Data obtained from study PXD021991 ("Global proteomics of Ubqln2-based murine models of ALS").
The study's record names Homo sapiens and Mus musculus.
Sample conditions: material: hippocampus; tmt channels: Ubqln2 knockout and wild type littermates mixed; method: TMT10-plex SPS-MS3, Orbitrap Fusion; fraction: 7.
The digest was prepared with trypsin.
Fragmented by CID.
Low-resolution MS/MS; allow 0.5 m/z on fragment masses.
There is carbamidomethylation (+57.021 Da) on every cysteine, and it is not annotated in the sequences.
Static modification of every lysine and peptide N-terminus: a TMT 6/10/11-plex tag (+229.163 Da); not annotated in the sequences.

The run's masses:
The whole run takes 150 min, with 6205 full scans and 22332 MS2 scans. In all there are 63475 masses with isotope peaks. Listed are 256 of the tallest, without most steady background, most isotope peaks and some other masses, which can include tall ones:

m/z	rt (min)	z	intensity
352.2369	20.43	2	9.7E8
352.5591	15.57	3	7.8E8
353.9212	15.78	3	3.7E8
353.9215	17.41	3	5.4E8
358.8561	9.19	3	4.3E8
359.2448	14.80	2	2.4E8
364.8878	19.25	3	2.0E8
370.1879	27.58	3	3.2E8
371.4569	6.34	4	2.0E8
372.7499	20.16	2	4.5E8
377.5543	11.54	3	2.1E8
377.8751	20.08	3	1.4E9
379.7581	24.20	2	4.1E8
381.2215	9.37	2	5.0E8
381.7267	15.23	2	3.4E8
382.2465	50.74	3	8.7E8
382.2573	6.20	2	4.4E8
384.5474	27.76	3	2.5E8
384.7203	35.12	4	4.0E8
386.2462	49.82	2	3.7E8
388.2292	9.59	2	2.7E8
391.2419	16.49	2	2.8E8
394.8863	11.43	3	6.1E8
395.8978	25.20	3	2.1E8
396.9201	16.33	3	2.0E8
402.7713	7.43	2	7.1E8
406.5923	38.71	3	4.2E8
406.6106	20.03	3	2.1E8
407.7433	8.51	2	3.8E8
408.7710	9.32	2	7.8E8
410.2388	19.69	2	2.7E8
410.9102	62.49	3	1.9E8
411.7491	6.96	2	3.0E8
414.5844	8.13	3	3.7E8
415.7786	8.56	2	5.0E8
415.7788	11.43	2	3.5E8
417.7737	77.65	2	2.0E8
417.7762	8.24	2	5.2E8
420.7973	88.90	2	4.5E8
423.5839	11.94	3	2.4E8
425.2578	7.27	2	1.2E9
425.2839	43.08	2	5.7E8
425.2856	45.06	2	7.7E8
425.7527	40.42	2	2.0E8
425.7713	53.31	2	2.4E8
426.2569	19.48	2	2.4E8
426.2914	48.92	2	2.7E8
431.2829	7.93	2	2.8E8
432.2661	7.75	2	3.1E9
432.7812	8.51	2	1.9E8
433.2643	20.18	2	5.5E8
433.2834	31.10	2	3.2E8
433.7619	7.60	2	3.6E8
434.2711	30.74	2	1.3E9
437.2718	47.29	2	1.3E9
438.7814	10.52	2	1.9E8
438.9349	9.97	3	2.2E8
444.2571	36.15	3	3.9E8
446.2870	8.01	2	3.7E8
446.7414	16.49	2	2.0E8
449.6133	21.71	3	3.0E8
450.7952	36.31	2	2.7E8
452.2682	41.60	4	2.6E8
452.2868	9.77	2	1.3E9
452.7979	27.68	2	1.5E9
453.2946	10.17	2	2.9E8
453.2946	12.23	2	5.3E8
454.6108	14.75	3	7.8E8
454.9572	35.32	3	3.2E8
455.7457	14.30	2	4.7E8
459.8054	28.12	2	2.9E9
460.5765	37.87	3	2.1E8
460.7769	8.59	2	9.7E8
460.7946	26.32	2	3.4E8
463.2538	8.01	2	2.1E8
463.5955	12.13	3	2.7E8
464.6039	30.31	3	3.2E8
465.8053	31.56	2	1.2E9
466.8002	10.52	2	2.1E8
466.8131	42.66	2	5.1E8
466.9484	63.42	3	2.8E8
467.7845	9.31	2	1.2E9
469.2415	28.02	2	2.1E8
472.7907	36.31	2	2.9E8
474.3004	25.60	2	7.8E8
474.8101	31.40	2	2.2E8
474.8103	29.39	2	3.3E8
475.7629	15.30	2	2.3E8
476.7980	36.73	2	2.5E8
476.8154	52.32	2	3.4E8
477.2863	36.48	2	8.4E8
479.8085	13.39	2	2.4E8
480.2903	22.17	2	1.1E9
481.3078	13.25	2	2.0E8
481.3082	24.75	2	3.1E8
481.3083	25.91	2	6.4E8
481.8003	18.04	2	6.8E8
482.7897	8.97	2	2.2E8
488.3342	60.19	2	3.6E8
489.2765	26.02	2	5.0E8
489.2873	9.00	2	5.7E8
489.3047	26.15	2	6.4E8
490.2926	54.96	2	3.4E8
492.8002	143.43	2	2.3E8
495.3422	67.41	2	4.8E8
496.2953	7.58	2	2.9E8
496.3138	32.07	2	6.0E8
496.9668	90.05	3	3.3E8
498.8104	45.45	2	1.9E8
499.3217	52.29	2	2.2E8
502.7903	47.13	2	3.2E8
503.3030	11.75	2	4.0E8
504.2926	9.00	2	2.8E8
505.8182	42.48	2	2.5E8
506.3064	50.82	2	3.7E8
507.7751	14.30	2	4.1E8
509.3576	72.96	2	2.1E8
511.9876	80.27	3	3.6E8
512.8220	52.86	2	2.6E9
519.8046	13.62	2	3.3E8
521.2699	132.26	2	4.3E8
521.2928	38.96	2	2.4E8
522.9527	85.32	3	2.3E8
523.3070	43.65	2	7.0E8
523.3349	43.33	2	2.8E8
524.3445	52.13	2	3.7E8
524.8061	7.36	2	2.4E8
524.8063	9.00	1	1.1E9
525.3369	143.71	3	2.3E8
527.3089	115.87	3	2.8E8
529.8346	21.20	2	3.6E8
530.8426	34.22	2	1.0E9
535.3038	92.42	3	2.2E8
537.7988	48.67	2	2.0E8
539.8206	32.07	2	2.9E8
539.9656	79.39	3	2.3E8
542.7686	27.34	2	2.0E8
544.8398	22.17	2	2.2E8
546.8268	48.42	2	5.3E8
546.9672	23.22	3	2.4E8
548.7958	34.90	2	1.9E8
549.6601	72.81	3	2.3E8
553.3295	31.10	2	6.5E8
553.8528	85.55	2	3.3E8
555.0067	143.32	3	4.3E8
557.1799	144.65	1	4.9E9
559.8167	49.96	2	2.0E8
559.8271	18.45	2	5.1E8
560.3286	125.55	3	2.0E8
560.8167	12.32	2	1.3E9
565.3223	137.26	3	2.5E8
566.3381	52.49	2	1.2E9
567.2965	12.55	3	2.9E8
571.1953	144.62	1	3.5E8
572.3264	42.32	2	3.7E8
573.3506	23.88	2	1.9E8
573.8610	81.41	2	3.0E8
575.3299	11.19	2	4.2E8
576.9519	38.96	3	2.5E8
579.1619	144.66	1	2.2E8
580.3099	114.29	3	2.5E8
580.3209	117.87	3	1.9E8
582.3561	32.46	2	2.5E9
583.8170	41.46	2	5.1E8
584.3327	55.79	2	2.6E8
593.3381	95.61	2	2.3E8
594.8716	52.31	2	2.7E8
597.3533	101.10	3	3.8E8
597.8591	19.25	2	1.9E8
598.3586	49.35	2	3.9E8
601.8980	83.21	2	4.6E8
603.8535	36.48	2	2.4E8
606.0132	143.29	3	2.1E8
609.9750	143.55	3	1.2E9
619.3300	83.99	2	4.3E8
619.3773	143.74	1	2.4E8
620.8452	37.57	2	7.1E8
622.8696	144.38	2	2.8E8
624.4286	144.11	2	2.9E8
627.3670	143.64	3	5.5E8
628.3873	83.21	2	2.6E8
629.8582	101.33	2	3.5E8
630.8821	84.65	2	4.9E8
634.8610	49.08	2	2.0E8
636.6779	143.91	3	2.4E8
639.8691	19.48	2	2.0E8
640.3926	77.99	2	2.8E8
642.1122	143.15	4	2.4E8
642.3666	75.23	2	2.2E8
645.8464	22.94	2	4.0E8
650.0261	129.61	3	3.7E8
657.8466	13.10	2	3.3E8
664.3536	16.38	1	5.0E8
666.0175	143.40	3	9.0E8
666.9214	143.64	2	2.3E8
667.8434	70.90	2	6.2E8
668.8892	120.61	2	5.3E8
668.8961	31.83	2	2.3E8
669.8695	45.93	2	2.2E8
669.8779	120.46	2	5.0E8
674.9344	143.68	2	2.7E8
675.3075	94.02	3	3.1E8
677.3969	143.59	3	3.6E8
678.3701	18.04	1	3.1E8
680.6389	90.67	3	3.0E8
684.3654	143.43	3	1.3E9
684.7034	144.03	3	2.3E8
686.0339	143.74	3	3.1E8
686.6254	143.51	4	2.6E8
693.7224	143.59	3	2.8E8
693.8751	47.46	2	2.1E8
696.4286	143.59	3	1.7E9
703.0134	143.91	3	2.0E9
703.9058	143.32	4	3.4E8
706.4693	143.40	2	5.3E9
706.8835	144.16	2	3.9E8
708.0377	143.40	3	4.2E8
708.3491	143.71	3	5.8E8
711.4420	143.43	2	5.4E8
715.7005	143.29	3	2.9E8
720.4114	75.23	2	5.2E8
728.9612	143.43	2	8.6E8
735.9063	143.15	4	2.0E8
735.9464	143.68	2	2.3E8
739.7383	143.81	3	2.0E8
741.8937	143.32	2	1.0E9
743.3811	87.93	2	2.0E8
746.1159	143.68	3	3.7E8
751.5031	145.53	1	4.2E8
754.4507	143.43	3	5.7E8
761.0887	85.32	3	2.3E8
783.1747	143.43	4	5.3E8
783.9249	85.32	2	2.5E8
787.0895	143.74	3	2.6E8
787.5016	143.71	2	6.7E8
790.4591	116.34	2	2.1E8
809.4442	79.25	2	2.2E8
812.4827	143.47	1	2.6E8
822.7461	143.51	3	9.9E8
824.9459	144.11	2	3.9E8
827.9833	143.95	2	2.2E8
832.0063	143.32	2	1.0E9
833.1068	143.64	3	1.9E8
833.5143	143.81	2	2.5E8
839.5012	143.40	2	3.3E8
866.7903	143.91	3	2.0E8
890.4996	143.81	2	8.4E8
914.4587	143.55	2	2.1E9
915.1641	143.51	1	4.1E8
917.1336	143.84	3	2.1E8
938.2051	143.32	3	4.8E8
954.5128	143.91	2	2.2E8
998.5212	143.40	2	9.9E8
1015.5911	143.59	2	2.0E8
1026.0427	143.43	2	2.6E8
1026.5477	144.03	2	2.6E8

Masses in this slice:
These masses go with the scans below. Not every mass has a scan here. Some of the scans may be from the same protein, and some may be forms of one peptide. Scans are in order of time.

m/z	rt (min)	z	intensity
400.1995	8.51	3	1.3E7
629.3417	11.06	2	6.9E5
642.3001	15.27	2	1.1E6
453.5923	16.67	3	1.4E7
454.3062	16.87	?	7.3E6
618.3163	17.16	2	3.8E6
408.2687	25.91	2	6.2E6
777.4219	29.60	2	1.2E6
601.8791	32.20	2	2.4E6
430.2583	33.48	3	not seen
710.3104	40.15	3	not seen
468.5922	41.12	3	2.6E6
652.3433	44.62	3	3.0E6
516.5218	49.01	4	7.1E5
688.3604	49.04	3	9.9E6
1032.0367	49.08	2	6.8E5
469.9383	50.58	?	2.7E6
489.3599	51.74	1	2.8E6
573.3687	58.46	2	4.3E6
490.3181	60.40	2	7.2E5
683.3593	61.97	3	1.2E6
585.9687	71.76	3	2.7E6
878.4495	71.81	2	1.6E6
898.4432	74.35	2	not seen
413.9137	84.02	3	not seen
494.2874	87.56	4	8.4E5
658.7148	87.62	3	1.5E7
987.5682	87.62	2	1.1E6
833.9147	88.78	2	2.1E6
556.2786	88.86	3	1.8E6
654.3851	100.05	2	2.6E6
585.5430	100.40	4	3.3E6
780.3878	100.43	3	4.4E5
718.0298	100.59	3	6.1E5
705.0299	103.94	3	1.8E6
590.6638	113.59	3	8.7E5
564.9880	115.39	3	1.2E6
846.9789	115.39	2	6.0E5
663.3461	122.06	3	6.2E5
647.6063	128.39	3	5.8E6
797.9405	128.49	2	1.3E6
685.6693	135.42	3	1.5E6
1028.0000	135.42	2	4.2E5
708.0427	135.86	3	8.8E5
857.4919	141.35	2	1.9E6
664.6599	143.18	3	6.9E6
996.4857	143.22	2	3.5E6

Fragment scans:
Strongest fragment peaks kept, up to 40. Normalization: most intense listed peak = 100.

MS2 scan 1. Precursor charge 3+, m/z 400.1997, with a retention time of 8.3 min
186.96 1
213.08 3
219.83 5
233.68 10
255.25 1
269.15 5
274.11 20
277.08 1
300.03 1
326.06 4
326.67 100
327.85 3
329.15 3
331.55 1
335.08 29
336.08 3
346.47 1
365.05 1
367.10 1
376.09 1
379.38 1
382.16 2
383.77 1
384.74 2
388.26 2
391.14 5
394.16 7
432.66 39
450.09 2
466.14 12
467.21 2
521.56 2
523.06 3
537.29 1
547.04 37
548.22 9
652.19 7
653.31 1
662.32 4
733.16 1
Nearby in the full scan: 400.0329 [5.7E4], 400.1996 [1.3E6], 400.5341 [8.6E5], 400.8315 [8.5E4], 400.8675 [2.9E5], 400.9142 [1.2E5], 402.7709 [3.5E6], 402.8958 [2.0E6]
Interpreted peaks: 335.08 is y2 +CR, 547.04 is y4 +PD, 274.11 is y4++, 662.32 is y5 +D, 329.15 is b1 +V, 466.14 is b2 +H, 233.68 is b2++, 269.15 is b3++ +A, 652.19 is b4 +D, 326.67 is b4++, 432.66 is b6++ +PD, 394.16 is parent-H2O+++, 467.21 is b2 M+1, 548.22 is y4 M+1, 653.31 is b4 M+1
Match: VHADPDCR
How sure: secure, 99%
Alternative assignments: nothing close

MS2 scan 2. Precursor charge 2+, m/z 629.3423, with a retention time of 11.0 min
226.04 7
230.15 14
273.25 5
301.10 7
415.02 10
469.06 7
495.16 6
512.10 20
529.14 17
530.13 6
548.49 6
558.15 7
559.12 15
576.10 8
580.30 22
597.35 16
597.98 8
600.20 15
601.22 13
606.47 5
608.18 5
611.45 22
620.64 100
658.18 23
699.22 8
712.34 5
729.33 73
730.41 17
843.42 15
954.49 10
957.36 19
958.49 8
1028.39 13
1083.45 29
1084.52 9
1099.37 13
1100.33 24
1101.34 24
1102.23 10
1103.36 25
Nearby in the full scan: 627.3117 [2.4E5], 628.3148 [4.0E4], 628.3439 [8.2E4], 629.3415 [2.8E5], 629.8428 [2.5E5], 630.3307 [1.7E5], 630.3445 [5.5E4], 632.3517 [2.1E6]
Interpreted peaks: 529.14 is y4, 600.20 is y5 +A, 699.22 is y6 +V, 843.42 is y8 +GS, 957.36 is y9 +N, 301.10 is b1 +A, 559.12 is b4 +NGS, 658.18 is b5 +V, 729.33 is b6 +A, 954.49 is b8 +PQ, 1083.45 is b9 +E, 512.10 is y4-NH3, 712.34 is b6-NH3, 273.25 is a1, 415.02 is b2 or y3-NH3, 620.64 is parent-H2O++, 530.13 is y4 M+1, 730.41 is b6 M+1, 958.49 is y9 M+1, 1084.52 is b9 M+1
Match: ANGSVAPQER
How sure: secure, 99%
Alternative assignments: nothing close

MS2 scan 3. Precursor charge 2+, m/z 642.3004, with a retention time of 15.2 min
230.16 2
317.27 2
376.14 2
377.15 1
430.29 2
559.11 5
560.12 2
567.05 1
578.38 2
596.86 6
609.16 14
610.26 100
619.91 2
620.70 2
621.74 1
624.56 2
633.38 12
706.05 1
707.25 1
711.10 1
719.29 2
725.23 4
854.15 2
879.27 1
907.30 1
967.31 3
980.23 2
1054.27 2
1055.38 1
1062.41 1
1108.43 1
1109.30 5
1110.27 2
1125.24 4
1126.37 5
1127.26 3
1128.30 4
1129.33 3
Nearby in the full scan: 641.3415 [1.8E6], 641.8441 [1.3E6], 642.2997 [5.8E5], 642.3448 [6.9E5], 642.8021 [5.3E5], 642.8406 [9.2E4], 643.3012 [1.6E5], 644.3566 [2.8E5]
Interpreted peaks: 725.23 is y5, 854.15 is y6 +E, 967.31 is y7 +I, 317.27 is b1 +S, 559.11 is b3 +IE, 719.29 is b4 +C, 1109.30 is b7 +CTE, 633.38 is parent-H2O++, 560.12 is b3 M+1, 1110.27 is b7 M+1
Match: SIECCTER
How sure: probable, 90%
Alternative assignments: nothing close

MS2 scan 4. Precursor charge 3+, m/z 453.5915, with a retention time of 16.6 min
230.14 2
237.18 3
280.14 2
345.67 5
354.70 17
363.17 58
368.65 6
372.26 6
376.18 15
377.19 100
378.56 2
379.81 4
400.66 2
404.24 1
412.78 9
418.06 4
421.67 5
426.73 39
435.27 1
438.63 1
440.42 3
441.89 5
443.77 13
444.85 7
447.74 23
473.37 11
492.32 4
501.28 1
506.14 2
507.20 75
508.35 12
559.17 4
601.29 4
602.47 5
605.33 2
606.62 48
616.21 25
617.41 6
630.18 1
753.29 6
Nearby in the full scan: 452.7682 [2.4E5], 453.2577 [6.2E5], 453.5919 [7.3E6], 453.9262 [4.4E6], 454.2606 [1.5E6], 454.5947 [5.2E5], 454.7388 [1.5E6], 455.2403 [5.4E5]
Interpreted peaks: 376.18 is y1 +K, 507.20 is y2 +M, 372.26 is y4++ +HV, 559.17 is b3 +TNN, 616.21 is b4 +G, 753.29 is b5 +H, 377.19 is b5++, 426.73 is b6++ +V, 492.32 is b7++ +M, 447.74 is parent-H2O+++, 508.35 is y2 M+1
Match: TNNGHVMK
How sure: secure, 98%
Alternative assignments: nothing close

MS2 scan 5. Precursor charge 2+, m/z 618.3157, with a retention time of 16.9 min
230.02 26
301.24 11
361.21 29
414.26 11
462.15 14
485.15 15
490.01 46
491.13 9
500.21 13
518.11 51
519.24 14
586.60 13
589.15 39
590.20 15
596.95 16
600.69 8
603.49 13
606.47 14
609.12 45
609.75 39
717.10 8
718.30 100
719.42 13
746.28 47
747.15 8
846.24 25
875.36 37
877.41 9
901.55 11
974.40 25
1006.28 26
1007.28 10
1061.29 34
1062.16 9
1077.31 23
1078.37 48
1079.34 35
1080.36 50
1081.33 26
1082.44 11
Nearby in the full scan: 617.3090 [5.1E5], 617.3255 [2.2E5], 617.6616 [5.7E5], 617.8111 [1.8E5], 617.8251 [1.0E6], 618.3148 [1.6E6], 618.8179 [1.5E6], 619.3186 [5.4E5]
Interpreted peaks: 518.11 is y4, 746.28 is y6 +VE, 875.36 is y7 +E, 361.21 is b1 +M, 490.01 is b2 +E, 589.15 is b3 +V, 718.30 is b4 +E, 846.24 is b5 +Q, 974.40 is b6 +Q, 1061.29 is b7 +S, 500.21 is y4-H2O, 462.15 is a2, 609.12 is parent-H2O++, 491.13 is b2 M+1, 519.24 is y4 M+1, 590.20 is b3 M+1, 719.42 is b4 M+1, 747.15 is y6 M+1, 1062.16 is b7 M+1
Match: MEVEQQSR
How sure: secure, 99%
Alternative assignments: nothing close

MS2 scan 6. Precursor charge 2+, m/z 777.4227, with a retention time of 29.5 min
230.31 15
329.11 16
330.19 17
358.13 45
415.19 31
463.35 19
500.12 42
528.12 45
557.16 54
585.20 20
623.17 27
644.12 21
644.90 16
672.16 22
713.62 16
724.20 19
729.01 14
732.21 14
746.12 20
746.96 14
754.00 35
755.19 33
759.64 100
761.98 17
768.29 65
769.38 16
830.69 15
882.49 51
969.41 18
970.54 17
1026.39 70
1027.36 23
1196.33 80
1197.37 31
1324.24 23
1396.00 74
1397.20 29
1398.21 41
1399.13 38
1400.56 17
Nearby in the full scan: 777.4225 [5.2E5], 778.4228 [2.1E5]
Interpreted peaks: 463.35 is y2 +SK, 623.17 is y3 +C, 724.20 is y4 +T, 882.49 is y6 +GT, 969.41 is y7 +S, 1026.39 is y8 +G, 1196.33 is y10 +GL, 358.13 is b1 +Q, 415.19 is b2 +G, 528.12 is b3 +L, 585.20 is b4 +G, 672.16 is b5 +S, 330.19 is a1, 500.12 is a3, 557.16 is a4, 768.29 is parent-H2O++, 1027.36 is y8 M+1, 1197.37 is y10 M+1
Match: QGLGSGTTCSK
How sure: secure, 99%
Alternative assignments: nothing close

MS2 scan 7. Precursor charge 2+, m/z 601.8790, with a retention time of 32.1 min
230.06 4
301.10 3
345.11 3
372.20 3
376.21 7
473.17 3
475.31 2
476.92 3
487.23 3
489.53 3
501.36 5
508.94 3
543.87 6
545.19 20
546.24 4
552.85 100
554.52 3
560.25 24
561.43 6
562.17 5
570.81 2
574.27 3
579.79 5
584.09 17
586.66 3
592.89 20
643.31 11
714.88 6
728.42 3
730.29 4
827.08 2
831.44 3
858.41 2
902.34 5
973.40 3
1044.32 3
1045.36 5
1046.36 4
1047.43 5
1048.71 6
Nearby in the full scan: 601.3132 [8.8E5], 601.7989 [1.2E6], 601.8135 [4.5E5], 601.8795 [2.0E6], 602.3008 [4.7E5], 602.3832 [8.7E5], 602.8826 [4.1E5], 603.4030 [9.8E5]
Interpreted peaks: 376.21 is y1 +K, 560.25 is y3 +AI, 858.41 is y6 +QVA, 345.11 is b1 +D, 473.17 is b2 +Q, 643.31 is b4 +VA, 592.89 is parent-H2O++, 561.43 is y3 M+1
Match: DQVAAIK
How sure: uncertain, 50%
Alternative assignments: ENGLALK [outside chance, 25%]; QDLGALK [outside chance, 10%]
More than one peptide fits the precursor and some of the fragments.

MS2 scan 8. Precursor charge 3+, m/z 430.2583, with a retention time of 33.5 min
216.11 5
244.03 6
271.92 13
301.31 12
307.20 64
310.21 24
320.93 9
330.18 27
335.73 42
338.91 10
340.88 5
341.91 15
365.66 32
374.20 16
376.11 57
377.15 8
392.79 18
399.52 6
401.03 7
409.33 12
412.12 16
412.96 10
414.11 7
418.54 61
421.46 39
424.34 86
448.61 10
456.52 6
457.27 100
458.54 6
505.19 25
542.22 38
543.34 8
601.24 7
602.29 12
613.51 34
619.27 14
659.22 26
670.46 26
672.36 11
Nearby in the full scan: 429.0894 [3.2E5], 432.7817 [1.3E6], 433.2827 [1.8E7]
Interpreted peaks: 376.11 is y1 +K, 505.19 is y2 +E, 619.27 is y3 +N, 310.21 is y3++, 338.91 is y4++ +G, 374.20 is y5++ +A, 542.22 is b3 +LAQ, 307.20 is b4++ +A, 670.46 is b5 +G, 335.73 is b5++, 392.79 is b6++ +N, 457.27 is b7++ +E, 601.24 is y3-H2O, 602.29 is y3-NH3, 424.34 is parent-H2O+++, 377.15 is y1 M+1, 543.34 is b3 M+1
Match: LAQAGNEK
How sure: secure, 99%
Alternative assignments: nothing close

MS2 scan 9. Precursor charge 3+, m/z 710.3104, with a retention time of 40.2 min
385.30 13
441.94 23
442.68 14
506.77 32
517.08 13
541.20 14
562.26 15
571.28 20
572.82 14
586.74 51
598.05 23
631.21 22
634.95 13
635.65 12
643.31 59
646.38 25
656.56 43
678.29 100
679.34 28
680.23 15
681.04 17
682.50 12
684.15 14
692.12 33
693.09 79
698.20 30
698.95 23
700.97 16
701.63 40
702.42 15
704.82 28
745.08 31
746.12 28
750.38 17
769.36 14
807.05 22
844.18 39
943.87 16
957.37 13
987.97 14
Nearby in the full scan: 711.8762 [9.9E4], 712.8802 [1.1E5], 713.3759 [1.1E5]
Interpreted peaks: 517.08 is y5, 631.21 is y6 +N, 745.08 is y7 +N, 844.18 is y8 +V, 957.37 is y9 +L, 681.04 is y12++ +NEC, 769.36 is b4, 385.30 is b4++, 506.77 is b6++ +NE, 586.74 is b7++ +C, 643.31 is b8++ +L, 693.09 is b9++ +V, 807.05 is b11++ +NN, 943.87 is b14++ +GGC
Match: ECHINECLVNNGGCSH
How sure: secure, 99%
Alternative assignments: nothing close

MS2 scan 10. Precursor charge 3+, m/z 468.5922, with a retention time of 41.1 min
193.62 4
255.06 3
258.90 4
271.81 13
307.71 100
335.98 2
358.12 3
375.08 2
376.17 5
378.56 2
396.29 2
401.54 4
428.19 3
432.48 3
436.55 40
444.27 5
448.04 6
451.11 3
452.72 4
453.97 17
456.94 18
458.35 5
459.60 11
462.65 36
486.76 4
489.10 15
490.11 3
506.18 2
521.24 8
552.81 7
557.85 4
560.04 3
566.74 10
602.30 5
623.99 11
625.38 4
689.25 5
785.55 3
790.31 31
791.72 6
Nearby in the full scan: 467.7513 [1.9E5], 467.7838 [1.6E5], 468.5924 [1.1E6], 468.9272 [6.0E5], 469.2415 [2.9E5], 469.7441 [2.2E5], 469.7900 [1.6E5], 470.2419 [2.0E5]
Interpreted peaks: 489.10 is y4, 602.30 is y5 +L, 689.25 is y6 +S, 790.31 is y7 +T, 193.62 is b1++ +R, 307.71 is b3++ +LD, 458.35 is b6++ +TSL, 486.76 is b7++ +G, 566.74 is b8++ +C, 255.06 is y2-NH3, 462.65 is parent-H2O+++, 490.11 is y4 M+1
Match: RLDTSLGCPR
How sure: secure, 99%
Alternative assignments: nothing close

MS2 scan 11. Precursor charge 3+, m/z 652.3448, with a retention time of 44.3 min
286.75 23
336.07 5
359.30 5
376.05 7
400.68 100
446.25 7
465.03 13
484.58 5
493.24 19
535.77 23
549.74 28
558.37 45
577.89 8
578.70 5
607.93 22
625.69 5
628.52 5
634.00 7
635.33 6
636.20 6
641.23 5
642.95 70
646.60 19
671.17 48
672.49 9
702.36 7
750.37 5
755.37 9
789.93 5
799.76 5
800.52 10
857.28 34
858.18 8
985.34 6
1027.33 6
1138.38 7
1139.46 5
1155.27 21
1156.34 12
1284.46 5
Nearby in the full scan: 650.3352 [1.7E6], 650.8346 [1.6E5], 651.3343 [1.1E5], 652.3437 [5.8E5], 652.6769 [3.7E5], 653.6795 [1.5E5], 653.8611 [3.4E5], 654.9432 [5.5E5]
Interpreted peaks: 359.30 is y3 +PSR, 446.25 is y4 +S, 671.17 is y6 +PQ, 336.07 is y6++, 857.28 is y8 +GE, 1027.33 is y10 +GI, 286.75 is b3++ +RAD, 465.03 is b6++ +LN(deam)Q, 985.34 is b7 +G, 493.24 is b7++, 549.74 is b8++ +I, 1284.46 is b10 +GE, 642.95 is b10++, 755.37 is b12++ +PQ, 789.93 is b13-H2O++, 400.68 is b5++ or y7++, 800.52 is b5 or y7, 1155.27 is y11 or b9, 646.60 is parent-H2O+++, 858.18 is y8 M+1
Match: RADLN(deam)QGIGEPQSPSR
How sure: favoured, 65%
Alternative assignments: RADLNQ(deam)GIGEPQSPSR [outside chance, 30%]
These differ only in where the modification sits.

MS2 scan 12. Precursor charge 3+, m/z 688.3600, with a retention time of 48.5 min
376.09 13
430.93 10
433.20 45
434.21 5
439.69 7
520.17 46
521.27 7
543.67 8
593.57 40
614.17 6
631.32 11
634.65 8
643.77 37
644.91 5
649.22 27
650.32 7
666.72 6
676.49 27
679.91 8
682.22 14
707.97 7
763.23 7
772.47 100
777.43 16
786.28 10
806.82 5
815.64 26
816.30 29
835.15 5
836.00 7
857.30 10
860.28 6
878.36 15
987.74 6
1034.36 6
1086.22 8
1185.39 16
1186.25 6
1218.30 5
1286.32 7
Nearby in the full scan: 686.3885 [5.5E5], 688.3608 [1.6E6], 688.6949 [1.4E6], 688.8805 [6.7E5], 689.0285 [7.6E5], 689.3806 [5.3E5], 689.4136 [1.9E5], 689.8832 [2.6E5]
Interpreted peaks: 376.09 is y1 +K, 433.20 is y2 +G, 520.17 is y3 +S, 649.22 is y4 +E, 777.43 is y5 +Q, 878.36 is y6 +T, 439.69 is y6++, 614.17 is b4, 786.28 is b6 +AT, 857.30 is b7 +A, 543.67 is b10++ +GGD, 1185.39 is b11 +V, 593.57 is b11++, 643.77 is b12++ +T, 707.97 is b13++ +Q, 772.47 is b14++ +E, 815.64 is b15++ +S, 634.65 is b12-H2O++, 763.23 is b14-H2O++, 806.82 is b15-H2O++, 682.22 is parent-H2O+++, 434.21 is y2 M+1, 521.27 is y3 M+1, 650.32 is y4 M+1, 1186.25 is b11 M+1
Match: PSAEATAGGDVTQESGK
How sure: secure, 99%
Alternative assignments: nothing close

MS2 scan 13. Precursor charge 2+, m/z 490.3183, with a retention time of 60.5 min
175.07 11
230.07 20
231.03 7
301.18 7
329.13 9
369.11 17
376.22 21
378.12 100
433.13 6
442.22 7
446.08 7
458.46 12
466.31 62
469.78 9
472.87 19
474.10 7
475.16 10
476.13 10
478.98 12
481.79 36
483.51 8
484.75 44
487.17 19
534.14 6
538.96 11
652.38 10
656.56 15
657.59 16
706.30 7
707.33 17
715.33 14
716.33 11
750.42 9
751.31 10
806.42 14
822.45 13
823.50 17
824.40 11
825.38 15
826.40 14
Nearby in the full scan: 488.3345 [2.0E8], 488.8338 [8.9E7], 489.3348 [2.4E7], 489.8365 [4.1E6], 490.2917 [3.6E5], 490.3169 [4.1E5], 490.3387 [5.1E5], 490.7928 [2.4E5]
Interpreted peaks: none
Match: unassigned

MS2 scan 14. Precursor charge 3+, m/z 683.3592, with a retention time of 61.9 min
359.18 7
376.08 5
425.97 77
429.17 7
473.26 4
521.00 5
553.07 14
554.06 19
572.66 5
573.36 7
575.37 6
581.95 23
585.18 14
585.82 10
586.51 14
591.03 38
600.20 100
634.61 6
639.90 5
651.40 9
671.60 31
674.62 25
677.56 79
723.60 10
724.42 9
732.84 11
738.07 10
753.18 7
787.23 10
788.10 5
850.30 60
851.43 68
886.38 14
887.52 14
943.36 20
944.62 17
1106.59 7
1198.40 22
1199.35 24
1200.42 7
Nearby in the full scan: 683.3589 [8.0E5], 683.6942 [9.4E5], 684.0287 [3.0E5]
Interpreted peaks: 359.18 is y3 +SPR, 585.18 is y5 +PE, 753.18 is y7 +PA, 850.30 is y8 +P, 425.97 is y8++, 553.07 is y11++ +PGT, 581.95 is y12++ +G, 473.26 is b3 +GEG, 787.23 is b6 +VSQ, 886.38 is b7 +V, 943.36 is b8 +G, 1198.40 is b11 +PGT, 600.20 is b11++, 732.84 is b14++ +PPA, 572.66 is y12-H2O++, 591.03 is b11-H2O++, 677.56 is parent-H2O+++, 788.10 is b6 M+1
Match: GEGVSQVGPGTPPAPESPR
How sure: secure, 99%
Alternative assignments: nothing close

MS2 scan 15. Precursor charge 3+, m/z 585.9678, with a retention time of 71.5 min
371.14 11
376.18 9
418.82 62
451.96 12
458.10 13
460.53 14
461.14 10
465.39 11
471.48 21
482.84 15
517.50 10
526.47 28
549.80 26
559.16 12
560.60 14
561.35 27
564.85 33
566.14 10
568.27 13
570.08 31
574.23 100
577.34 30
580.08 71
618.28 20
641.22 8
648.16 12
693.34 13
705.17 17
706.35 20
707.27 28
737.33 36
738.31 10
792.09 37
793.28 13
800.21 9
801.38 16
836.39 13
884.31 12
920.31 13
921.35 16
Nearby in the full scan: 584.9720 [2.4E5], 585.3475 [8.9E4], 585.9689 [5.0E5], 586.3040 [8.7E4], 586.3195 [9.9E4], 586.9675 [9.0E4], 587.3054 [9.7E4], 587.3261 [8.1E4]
Interpreted peaks: 371.14 is y3 +PVR, 458.10 is y4 +S, 618.28 is y5 +C, 705.17 is y6 +S, 920.31 is y8 +QS, 460.53 is y8++, 737.33 is b5, 836.39 is b6 +V, 418.82 is b6++, 482.84 is b7++ +Q, 526.47 is b8++ +S, 570.08 is b9++ +S, 693.34 is b11++ +CS, 580.08 is parent-H2O+++, 738.31 is b5 M+1
Match: SYGSLVQSSCSPVR
How sure: secure, 99%
Alternative assignments: nothing close

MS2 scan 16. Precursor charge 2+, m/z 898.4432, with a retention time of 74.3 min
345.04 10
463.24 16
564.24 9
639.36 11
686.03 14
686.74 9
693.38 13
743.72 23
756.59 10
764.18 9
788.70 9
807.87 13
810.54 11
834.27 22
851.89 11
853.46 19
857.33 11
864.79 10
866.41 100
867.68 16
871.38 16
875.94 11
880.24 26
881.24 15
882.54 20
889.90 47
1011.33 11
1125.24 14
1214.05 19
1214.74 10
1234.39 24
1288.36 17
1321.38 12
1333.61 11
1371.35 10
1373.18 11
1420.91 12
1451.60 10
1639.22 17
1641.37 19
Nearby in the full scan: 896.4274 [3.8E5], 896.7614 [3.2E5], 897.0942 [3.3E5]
Interpreted peaks: 463.24 is y2 +SK, 693.38 is y4 +MV, 764.18 is y5 +A, 1011.33 is y7 +CS, 1125.24 is y8 +N, 1288.36 is y9 +Y, 1451.60 is y10 +Y, 345.04 is b1 +D, 1234.39 is b8, 1333.61 is b9 +V, 834.27 is y6-NH3
Match: DYYNCSAMVSK
How sure: secure, 99%
Alternative assignments: nothing close

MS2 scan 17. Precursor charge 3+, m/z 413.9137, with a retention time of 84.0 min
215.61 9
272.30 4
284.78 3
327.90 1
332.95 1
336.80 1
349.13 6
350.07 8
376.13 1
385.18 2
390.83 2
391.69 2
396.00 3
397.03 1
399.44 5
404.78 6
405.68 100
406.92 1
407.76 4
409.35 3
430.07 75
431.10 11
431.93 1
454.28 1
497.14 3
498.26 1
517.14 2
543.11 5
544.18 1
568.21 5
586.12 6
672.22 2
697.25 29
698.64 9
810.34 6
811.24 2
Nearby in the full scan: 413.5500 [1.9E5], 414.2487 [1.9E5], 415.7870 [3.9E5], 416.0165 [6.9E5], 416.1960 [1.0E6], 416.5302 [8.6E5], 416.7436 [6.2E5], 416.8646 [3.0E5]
Interpreted peaks: 430.07 is y4, 215.61 is y4++, 543.11 is y5 +L, 272.30 is y5++, 672.22 is y6 +E, 497.14 is b3 +GPL, 568.21 is b4 +A, 697.25 is b5 +E, 349.13 is b5++, 810.34 is b6 +L, 405.68 is b6++, 431.10 is y4 M+1, 498.26 is b3 M+1, 544.18 is y5 M+1, 811.24 is b6 M+1
Match: GPLAELPSAR
How sure: secure, 99%
Alternative assignments: nothing close

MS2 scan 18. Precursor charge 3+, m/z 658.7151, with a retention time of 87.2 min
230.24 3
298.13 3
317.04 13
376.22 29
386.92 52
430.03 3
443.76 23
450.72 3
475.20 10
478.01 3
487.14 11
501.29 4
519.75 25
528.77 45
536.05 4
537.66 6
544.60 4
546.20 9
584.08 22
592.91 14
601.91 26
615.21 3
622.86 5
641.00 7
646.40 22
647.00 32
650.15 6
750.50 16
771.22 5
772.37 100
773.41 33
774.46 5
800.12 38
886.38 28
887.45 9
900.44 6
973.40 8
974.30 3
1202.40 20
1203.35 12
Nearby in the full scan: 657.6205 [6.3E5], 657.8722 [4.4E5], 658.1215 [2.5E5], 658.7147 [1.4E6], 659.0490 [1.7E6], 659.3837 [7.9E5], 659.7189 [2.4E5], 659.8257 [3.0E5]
Interpreted peaks: 376.22 is y1 +K, 475.20 is y2 +V, 546.20 is y3 +A, 772.37 is y5 +PE, 900.44 is y6 +Q, 450.72 is y6++, 501.29 is y7++ +T, 544.60 is y8++ +S, 430.03 is b2 +LS, 487.14 is b3 +G, 615.21 is b4 +Q, 886.38 is b7 +SAI, 443.76 is b7++, 973.40 is b8 +S, 537.66 is b9++ +T, 1202.40 is b10 +Q, 601.91 is b10++, 650.15 is b11++ +P, 750.50 is b13++ +EA, 800.12 is b14++ +V, 528.77 is b9-H2O++, 386.92 is y5++ or b6++, 592.91 is b10-H2O++ or y9-NH3++, 773.41 is y5 M+1, 887.45 is b7 M+1, 974.30 is b8 M+1, 1203.35 is b10 M+1
Match: LSGQSAISTQPEAVK
How sure: secure, 99%
Alternative assignments: nothing close

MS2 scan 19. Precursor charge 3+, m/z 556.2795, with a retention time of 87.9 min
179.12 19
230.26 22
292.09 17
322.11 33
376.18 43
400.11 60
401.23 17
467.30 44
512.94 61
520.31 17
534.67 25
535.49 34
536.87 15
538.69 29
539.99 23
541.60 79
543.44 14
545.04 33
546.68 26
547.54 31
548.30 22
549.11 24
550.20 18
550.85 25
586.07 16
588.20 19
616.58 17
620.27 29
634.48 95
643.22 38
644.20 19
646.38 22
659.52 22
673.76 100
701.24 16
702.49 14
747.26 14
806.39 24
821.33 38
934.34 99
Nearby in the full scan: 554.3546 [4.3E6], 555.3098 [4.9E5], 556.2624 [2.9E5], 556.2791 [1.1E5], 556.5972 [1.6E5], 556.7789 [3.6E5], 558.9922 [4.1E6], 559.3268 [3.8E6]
Interpreted peaks: 400.11 is y3 +PQR, 586.07 is y4 +W, 643.22 is y5 +G, 322.11 is y5++, 806.39 is y6 +Y, 539.99 is y8++ +LC, 588.20 is b4, 701.24 is b5 +L, 512.94 is b7++ +CY, 541.60 is b8++ +G, 634.48 is b9++ +W, 747.26 is b11++ +PQ, 646.38 is y10-H2O++, 673.76 is b10-H2O++, 401.23 is y3 M+1, 644.20 is y5 M+1
Match: GAETLCYGWPQR
How sure: secure, 99%
Alternative assignments: nothing close

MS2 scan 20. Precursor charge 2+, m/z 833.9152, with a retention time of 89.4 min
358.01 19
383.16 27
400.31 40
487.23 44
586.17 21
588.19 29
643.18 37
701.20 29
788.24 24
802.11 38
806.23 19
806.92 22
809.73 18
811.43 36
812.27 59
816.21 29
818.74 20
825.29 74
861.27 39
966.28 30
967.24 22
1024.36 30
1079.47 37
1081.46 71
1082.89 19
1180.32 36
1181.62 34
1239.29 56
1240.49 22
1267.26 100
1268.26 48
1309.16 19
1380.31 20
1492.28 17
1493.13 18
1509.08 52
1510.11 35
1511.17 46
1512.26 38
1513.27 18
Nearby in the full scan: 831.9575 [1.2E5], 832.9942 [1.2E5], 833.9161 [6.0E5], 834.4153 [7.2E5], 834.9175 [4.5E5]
Same neutral mass as scan 19, at another charge, but 2 min later. The peaks in common include that scan's b4, b5, y3, y4, y5 and y6.
Interpreted peaks: 400.31 is y3 +PQR, 586.17 is y4 +W, 643.18 is y5 +G, 806.23 is y6 +Y, 966.28 is y7 +C, 1079.47 is y8 +L, 1180.32 is y9 +T, 1380.31 is y11 +AE, 358.01 is b2 +GA, 487.23 is b3 +E, 588.19 is b4 +T, 701.20 is b5 +L, 861.27 is b6 +C, 1024.36 is b7 +Y, 1081.46 is b8 +G, 1267.26 is b9 +W, 383.16 is y3-NH3, 788.24 is y6-H2O, 967.24 is y7 M+1, 1268.26 is b9 M+1
Match: GAETLCYGWPQR
How sure: secure, 99%
Alternative assignments: nothing close

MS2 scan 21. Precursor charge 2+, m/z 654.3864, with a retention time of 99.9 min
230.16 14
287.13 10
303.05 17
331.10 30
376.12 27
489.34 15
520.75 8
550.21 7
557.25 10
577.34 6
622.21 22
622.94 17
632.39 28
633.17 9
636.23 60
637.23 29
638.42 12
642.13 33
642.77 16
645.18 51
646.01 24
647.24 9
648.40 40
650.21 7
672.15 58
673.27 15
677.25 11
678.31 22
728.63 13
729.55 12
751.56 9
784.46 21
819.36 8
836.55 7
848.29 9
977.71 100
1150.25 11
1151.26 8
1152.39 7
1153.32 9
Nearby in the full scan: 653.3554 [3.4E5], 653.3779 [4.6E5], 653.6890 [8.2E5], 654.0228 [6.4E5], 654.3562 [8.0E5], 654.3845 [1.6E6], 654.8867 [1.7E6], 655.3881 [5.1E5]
Interpreted peaks: 376.12 is y1 +K, 636.23 is y3 +FL, 751.56 is y4 +D, 977.71 is y6 +PE, 331.10 is b1 +T, 557.25 is b3 +PE, 672.15 is b4 +D, 819.36 is b5 +F, 303.05 is a1, 489.34 is y2 or y6++, 645.18 is parent-H2O++, 637.23 is y3 M+1, 673.27 is b4 M+1
Match: TPEDFLK
How sure: probable, 90%
Alternative assignments: nothing close

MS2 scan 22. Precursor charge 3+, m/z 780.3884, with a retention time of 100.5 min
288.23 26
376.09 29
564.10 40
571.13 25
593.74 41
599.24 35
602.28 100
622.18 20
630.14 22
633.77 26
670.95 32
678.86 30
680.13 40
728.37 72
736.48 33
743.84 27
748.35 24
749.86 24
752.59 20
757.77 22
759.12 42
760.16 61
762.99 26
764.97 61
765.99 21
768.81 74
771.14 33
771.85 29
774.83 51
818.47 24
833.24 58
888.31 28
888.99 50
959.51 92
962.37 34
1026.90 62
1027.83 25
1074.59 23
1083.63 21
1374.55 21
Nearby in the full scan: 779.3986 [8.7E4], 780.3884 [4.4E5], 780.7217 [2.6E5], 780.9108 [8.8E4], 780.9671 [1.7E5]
Interpreted peaks: 288.23 is y2 +LR, 564.10 is y4 +FE, 1074.59 is y8, 1374.55 is y11 +AND, 571.13 is b3 +DLI, 633.77 is b10++, 888.31 is b14++, 962.37 is b15++ +F, 1026.90 is b16++ +E, 622.18 is y16-H2O+++
Match: DLIHTGVANDHEEDFELR
How sure: probable, 90%
Alternative assignments: nothing close

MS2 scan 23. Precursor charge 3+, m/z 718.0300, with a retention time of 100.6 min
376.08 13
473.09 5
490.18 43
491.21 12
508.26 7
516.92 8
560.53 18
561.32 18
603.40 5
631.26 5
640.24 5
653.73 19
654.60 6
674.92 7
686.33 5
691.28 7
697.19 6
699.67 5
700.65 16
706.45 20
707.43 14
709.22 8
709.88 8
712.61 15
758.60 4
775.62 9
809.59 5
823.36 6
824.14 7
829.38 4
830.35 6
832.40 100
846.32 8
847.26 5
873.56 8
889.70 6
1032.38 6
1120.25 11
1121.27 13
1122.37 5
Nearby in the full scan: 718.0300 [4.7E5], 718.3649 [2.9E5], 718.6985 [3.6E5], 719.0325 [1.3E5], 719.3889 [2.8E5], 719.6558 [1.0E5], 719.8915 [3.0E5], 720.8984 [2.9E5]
Interpreted peaks: 376.08 is y1 +K, 490.18 is y2 +N, 603.40 is y3 +L, 846.32 is y5 +EN, 1032.38 is y6 +W, 1120.25 is b8, 560.53 is b8++, 653.73 is b9++ +W, 775.62 is b11++ +EN, 473.09 is y2-NH3, 829.38 is y5-NH3, 709.22 is b10-H2O++, 491.21 is y2 M+1, 847.26 is y5 M+1
Match: SIDEM(ox)NNAWENLNK
How sure: probable, 90%
Alternative assignments: nothing close

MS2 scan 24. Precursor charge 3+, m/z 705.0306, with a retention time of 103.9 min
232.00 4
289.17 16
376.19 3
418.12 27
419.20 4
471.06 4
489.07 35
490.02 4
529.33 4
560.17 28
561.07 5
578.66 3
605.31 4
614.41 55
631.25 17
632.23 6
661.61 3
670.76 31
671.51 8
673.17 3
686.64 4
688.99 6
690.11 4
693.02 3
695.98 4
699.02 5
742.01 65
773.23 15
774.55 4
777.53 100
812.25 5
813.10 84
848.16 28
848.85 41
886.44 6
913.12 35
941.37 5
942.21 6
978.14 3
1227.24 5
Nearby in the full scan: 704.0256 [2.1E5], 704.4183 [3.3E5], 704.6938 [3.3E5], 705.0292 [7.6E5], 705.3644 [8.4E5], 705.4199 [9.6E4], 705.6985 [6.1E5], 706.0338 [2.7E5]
Interpreted peaks: 232.00 is y2 +GR, 289.17 is y3 +G, 418.12 is y4 +E, 489.07 is y5 +A, 560.17 is y6 +A, 631.25 is y7 +A, 773.23 is y9 +AA, 886.44 is y10 +L, 529.33 is b3 +LAD, 614.41 is b10++, 670.76 is b11++ +L, 742.01 is b13++ +AA, 777.53 is b14++ +A, 813.10 is b15++ +A, 848.85 is b16++ +A, 913.12 is b17++ +E, 941.37 is b18++ +G, 471.06 is y5-H2O, 605.31 is b10-H2O++, 699.02 is parent-H2O+++, 419.20 is y4 M+1, 490.02 is y5 M+1, 561.07 is y6 M+1, 632.23 is y7 M+1
Match: LADPTGEDQALAAAAAEGGR
How sure: secure, 99%
Alternative assignments: nothing close

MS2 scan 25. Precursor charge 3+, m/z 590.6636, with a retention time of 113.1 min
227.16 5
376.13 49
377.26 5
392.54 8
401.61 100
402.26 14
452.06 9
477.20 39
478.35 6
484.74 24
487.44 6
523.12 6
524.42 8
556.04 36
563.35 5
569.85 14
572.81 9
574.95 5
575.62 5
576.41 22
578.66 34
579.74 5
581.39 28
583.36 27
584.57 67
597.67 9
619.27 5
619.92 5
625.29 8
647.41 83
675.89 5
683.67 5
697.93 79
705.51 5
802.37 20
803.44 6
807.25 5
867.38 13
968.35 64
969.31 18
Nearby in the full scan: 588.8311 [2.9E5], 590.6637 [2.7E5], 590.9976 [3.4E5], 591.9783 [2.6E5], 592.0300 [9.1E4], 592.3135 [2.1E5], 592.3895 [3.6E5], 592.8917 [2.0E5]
Interpreted peaks: 376.13 is y1 +K, 477.20 is y2 +T, 576.41 is y3 +V, 802.37 is y5 +PE, 401.61 is y5++, 452.06 is y6++ +T, 867.38 is b5, 968.35 is b6 +T, 484.74 is b6++, 597.67 is b8++ +PE, 647.41 is b9++ +V, 697.93 is b10++ +T, 392.54 is y5-H2O++, 377.26 is y1 M+1, 478.35 is y2 M+1, 803.44 is y5 M+1, 969.31 is b6 M+1
Match: MLETYTPEVTK
How sure: secure, 99%
Alternative assignments: nothing close

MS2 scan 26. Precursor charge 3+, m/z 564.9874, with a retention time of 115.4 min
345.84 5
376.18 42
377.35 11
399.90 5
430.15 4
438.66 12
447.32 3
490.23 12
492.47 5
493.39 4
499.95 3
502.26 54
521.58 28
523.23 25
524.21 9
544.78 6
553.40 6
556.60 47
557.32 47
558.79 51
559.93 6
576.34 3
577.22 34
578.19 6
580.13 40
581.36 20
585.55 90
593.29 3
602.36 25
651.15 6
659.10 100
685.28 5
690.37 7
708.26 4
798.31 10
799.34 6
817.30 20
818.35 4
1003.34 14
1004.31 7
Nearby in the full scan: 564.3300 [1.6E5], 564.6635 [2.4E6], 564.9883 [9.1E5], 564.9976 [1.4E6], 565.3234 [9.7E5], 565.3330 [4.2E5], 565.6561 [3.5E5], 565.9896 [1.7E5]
Interpreted peaks: 376.18 is y1 +K, 490.23 is y2 +N, 577.22 is y3 +S, 690.37 is y4 +I, 345.84 is y4++, 438.66 is y5++ +W, 817.30 is b5, 1003.34 is b6 +W, 502.26 is b6++, 558.79 is b7++ +I, 602.36 is b8++ +S, 659.10 is b9++ +N, 593.29 is b8-H2O++, 523.23 is y7-NH3++ or y7-H2O++, 377.35 is y1 M+1, 578.19 is y3 M+1, 818.35 is b5 M+1, 1004.31 is b6 M+1
Match: QLCSVWISNK
How sure: secure, 98%
Alternative assignments: nothing close

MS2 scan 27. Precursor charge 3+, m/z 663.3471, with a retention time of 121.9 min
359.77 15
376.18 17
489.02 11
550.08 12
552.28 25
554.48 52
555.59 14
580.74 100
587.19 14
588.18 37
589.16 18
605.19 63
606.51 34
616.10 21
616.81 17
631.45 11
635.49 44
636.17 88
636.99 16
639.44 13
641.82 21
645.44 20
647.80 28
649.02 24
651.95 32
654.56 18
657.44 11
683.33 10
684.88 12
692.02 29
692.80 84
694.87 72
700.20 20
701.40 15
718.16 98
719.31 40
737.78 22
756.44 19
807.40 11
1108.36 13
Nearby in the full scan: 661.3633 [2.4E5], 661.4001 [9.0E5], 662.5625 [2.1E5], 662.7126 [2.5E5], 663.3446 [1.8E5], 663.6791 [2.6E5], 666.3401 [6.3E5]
Interpreted peaks: none
Match: not identified

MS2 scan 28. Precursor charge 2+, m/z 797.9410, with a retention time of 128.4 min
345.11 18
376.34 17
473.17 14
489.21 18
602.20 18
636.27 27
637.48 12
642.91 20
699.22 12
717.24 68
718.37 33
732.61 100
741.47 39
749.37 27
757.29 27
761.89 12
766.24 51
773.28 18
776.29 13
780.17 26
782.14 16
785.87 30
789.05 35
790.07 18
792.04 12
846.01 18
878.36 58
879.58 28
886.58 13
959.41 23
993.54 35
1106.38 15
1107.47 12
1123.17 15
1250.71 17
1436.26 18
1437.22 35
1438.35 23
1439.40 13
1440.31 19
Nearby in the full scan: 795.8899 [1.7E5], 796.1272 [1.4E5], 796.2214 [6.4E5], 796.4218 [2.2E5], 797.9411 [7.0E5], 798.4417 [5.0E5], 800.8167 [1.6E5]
Interpreted peaks: 489.21 is y2 +KL, 636.27 is y3 +F, 749.37 is y4 +I, 878.36 is y5 +E, 993.54 is y6 +D, 1250.71 is y8 +QE, 345.11 is b1 +D, 473.17 is b2 +Q, 602.20 is b3 +E, 717.24 is b4 +D, 959.41 is b6 +EI, 1106.38 is b7 +F, 732.61 is b8++ +K, 699.22 is b4-H2O, 789.05 is parent-H2O++, 718.37 is b4 M+1, 1107.47 is b7 M+1
Match: DQEDEIFKL
How sure: secure, 99%
Alternative assignments: nothing close

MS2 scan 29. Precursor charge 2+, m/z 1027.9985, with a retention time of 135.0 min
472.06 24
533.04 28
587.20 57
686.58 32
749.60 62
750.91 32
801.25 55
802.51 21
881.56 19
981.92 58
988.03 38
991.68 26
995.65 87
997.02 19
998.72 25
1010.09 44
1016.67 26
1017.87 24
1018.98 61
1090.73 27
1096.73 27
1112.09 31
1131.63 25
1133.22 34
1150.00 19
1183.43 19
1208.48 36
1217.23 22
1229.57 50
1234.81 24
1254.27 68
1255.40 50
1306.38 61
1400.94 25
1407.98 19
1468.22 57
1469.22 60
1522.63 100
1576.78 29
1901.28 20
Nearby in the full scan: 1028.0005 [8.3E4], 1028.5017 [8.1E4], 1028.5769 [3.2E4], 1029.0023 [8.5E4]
Interpreted peaks: 533.04 is y4, 1112.09 is y9, 1183.43 is y10 +A, 1254.27 is y11 +A, 1468.22 is y13 +VD, 472.06 is b2 +LE, 587.20 is b3 +D, 801.25 is b5 +VD, 1306.38 is b10, 1522.63 is b12 +TD, 1018.98 is parent-H2O++, 1255.40 is y11 M+1, 1469.22 is y13 M+1
Match: LEDVDAAFTDTDCVVR
How sure: secure, 99%
Alternative assignments: nothing close

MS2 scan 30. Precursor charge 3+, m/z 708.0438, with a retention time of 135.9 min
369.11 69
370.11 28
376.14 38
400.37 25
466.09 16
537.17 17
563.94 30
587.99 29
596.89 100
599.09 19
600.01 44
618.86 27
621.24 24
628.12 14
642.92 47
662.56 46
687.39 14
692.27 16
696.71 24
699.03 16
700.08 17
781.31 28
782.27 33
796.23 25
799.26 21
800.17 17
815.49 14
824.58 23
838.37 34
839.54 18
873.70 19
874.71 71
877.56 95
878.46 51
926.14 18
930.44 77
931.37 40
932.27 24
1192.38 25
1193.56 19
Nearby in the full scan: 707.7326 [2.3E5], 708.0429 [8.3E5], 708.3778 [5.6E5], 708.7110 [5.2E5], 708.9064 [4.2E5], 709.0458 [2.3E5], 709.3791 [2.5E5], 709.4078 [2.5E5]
Interpreted peaks: 369.11 is y3 +PPR, 537.17 is y5 +PA, 781.31 is y7 +PM(ox), 838.37 is y8 +G, 596.89 is y12++, 799.26 is b6, 400.37 is b6++, 930.44 is b7 +M, 563.94 is b9++ +PV, 642.92 is b11++ +AS, 877.56 is b16++, 926.14 is b17++ +P, 662.56 is y13++ or b12-H2O++, 839.54 is y8 M+1, 931.37 is b7 M+1
Match: AAAIGWMPVASGPM(ox)PAPPR
How sure: probable, 90%
Alternative assignments: nothing close

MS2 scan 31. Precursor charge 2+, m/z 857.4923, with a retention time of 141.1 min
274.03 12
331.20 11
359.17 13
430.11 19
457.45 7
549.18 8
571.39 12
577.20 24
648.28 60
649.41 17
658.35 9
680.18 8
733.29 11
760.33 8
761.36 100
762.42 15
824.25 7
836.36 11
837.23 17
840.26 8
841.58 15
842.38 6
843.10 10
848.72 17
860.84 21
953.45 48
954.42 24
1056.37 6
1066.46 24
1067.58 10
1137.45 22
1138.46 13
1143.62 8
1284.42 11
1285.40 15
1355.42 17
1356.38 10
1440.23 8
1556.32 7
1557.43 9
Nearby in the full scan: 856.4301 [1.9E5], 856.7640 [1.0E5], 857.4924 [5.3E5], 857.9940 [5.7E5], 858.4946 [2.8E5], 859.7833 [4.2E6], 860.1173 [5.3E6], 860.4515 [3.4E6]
Interpreted peaks: 274.03 is y2 +VR, 571.39 is y5 +PAE, 658.35 is y6 +S, 953.45 is y9 +VPV, 1066.46 is y10 +I, 1137.45 is y11 +A, 1284.42 is y12 +F, 1355.42 is y13 +A, 359.17 is b1 +E, 430.11 is b2 +A, 577.20 is b3 +F, 648.28 is b4 +A, 761.36 is b5 +I, 1056.37 is b8 +VPV, 1143.62 is b9 +S, 836.36 is y8-H2O, 837.23 is y8-NH3, 331.20 is a1, 549.18 is a3, 733.29 is a5, 848.72 is parent-H2O++, 649.41 is b4 M+1, 762.42 is b5 M+1, 954.42 is y9 M+1, 1067.58 is y10 M+1, 1138.46 is y11 M+1, 1356.38 is y13 M+1
Match: EAFAIVPVSPAEVR
How sure: secure, 99%
Alternative assignments: nothing close

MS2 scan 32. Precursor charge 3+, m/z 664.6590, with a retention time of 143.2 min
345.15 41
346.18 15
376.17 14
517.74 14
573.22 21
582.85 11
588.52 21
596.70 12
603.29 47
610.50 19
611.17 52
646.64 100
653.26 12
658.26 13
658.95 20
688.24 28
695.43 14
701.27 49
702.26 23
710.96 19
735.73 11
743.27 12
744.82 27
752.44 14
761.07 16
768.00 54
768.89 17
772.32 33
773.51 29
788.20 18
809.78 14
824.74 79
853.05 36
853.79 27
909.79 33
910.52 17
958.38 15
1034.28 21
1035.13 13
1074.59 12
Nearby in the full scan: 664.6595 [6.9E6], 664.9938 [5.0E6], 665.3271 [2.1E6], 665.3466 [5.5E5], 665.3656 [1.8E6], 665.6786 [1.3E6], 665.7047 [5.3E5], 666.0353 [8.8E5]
Interpreted peaks: 345.15 is y3 +GLR, 573.22 is y5 +DL, 701.27 is y6 +Q, 772.32 is y7 +A, 958.38 is y8 +W, 695.43 is y12++, 744.82 is y13++ +V, 853.79 is y15++ +CG, 788.20 is b6, 1034.28 is b8 +MD, 517.74 is b8++, 611.17 is b9++ +W, 646.64 is b10++ +A, 768.00 is b12++ +QD, 824.74 is b13++ +L, 909.79 is b15++ +GL, 735.73 is y13-H2O++, 603.29 is b4 or y10++, 702.26 is y6 M+1, 1035.13 is b8 M+1
Match: GCGVGQMDWAQDLGLR
How sure: secure, 99%
Alternative assignments: nothing close

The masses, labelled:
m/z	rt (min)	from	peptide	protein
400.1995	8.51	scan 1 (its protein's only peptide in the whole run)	VHADPDCR	Psd (rests on one peptide)
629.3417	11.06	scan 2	ANGSVAPQER	Phlpp1
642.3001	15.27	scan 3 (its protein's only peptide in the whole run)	SIECCTER	Bmpr1b (rests on one peptide)
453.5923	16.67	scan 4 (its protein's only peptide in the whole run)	TNNGHVMK	Dpp10 (rests on one peptide)
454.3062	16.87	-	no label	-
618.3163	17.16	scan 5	MEVEQQSR	Myo18a
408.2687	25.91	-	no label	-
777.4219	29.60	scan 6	QGLGSGTTCSK	Cul9
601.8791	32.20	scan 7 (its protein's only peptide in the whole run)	DQVAAIK (uncertain)	Gna14, if the peptide is right (rests on one peptide)
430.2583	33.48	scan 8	LAQAGNEK	Xpo7
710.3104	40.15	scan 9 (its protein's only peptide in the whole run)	ECHINECLVNNGGCSH	Vldlr (rests on one peptide)
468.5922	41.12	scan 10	RLDTSLGCPR	Msrb2
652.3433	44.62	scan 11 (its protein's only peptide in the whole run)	RADLN(deam)QGIGEPQSPSR (site uncertain)	Efhd2 (rests on one peptide)
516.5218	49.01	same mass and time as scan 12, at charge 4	PSAEATAGGDVTQESGK	Tnks1bp1
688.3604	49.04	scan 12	PSAEATAGGDVTQESGK	Tnks1bp1
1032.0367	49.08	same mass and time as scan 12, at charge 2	PSAEATAGGDVTQESGK	Tnks1bp1
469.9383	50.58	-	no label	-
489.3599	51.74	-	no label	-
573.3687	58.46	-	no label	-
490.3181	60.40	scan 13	no label	-
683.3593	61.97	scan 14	GEGVSQVGPGTPPAPESPR	Tnks1bp1
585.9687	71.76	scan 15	SYGSLVQSSCSPVR	Lysmd1
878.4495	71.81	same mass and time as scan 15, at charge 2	SYGSLVQSSCSPVR	Lysmd1
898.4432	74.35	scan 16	DYYNCSAMVSK	Cul9
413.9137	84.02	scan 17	GPLAELPSAR	Tnks1bp1
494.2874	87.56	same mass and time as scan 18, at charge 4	LSGQSAISTQPEAVK	Macf1
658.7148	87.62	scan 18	LSGQSAISTQPEAVK	Macf1
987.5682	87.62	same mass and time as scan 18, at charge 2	LSGQSAISTQPEAVK	Macf1
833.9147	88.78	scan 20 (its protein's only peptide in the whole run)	GAETLCYGWPQR	Psd (rests on one peptide)
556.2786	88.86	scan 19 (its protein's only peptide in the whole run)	GAETLCYGWPQR	Psd (rests on one peptide)
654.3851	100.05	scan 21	TPEDFLK	Tubgcp2
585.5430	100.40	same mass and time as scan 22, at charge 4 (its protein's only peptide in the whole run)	DLIHTGVANDHEEDFELR	Tnpo3 (rests on one peptide)
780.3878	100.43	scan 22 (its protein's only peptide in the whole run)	DLIHTGVANDHEEDFELR	Tnpo3 (rests on one peptide)
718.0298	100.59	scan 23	SIDEM(ox)NNAWENLNK	Macf1
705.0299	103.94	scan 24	LADPTGEDQALAAAAAEGGR	Phlpp1
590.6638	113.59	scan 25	MLETYTPEVTK	Xpo7
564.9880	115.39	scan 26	QLCSVWISNK	Tubgcp2
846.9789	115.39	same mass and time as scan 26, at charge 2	QLCSVWISNK	Tubgcp2
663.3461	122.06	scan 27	no label	-
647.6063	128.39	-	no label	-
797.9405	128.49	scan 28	DQEDEIFKL	Lysmd1
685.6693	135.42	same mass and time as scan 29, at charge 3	LEDVDAAFTDTDCVVR	Usp19
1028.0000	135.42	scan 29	LEDVDAAFTDTDCVVR	Usp19
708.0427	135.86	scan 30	AAAIGWMPVASGPM(ox)PAPPR	Kcnd2
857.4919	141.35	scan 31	EAFAIVPVSPAEVR	Itpr1
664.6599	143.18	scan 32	GCGVGQMDWAQDLGLR	Tnks1bp1
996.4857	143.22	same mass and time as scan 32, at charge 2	GCGVGQMDWAQDLGLR	Tnks1bp1

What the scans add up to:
- Scans 2 and 24: 2 peptides of PH domain leucine-rich repeat-containing protein phosphatase 1 (Phlpp1, Q8CHE4). These scans cover residues 12-31 and 1579-1588 of its 1687 residues.
- Scans 6 and 16: 2 peptides of Cullin-9 (Cul9, Q80TT8). These scans cover residues 2177-2187 and 2279-2289 of its 2530 residues.
- Scans 8 and 25: 2 peptides of Exportin-7 (Xpo7, Q9EPK7). These scans cover residues 401-411 and 538-545 of its 1087 residues.
- Scans 12, 14, 17 and 32: 4 peptides of 182 kDa tankyrase-1-binding protein (Tnks1bp1, P58871). These scans cover residues 70-79, 103-119, 523-541 and 1326-1341 of its 1720 residues.
- Scans 15 and 28: 2 peptides of LysM and putative peptidoglycan-binding domain-containing protein 1 (Lysmd1, Q9D0E3). These scans cover residues 23-36 and 218-226 of its 226 residues.
- Scans 18 and 23: 2 peptides of Microtubule-actin cross-linking factor 1, isoforms 1/2/3/4 (Macf1, Q9QXZ0). These scans cover residues 4670-4684 and 6042-6055 of its 7354 residues.
- Scans 21 and 26: 2 peptides of Gamma-tubulin complex component 2 (Tubgcp2, Q921G8). These scans cover residues 59-65 and 654-663 of its 905 residues.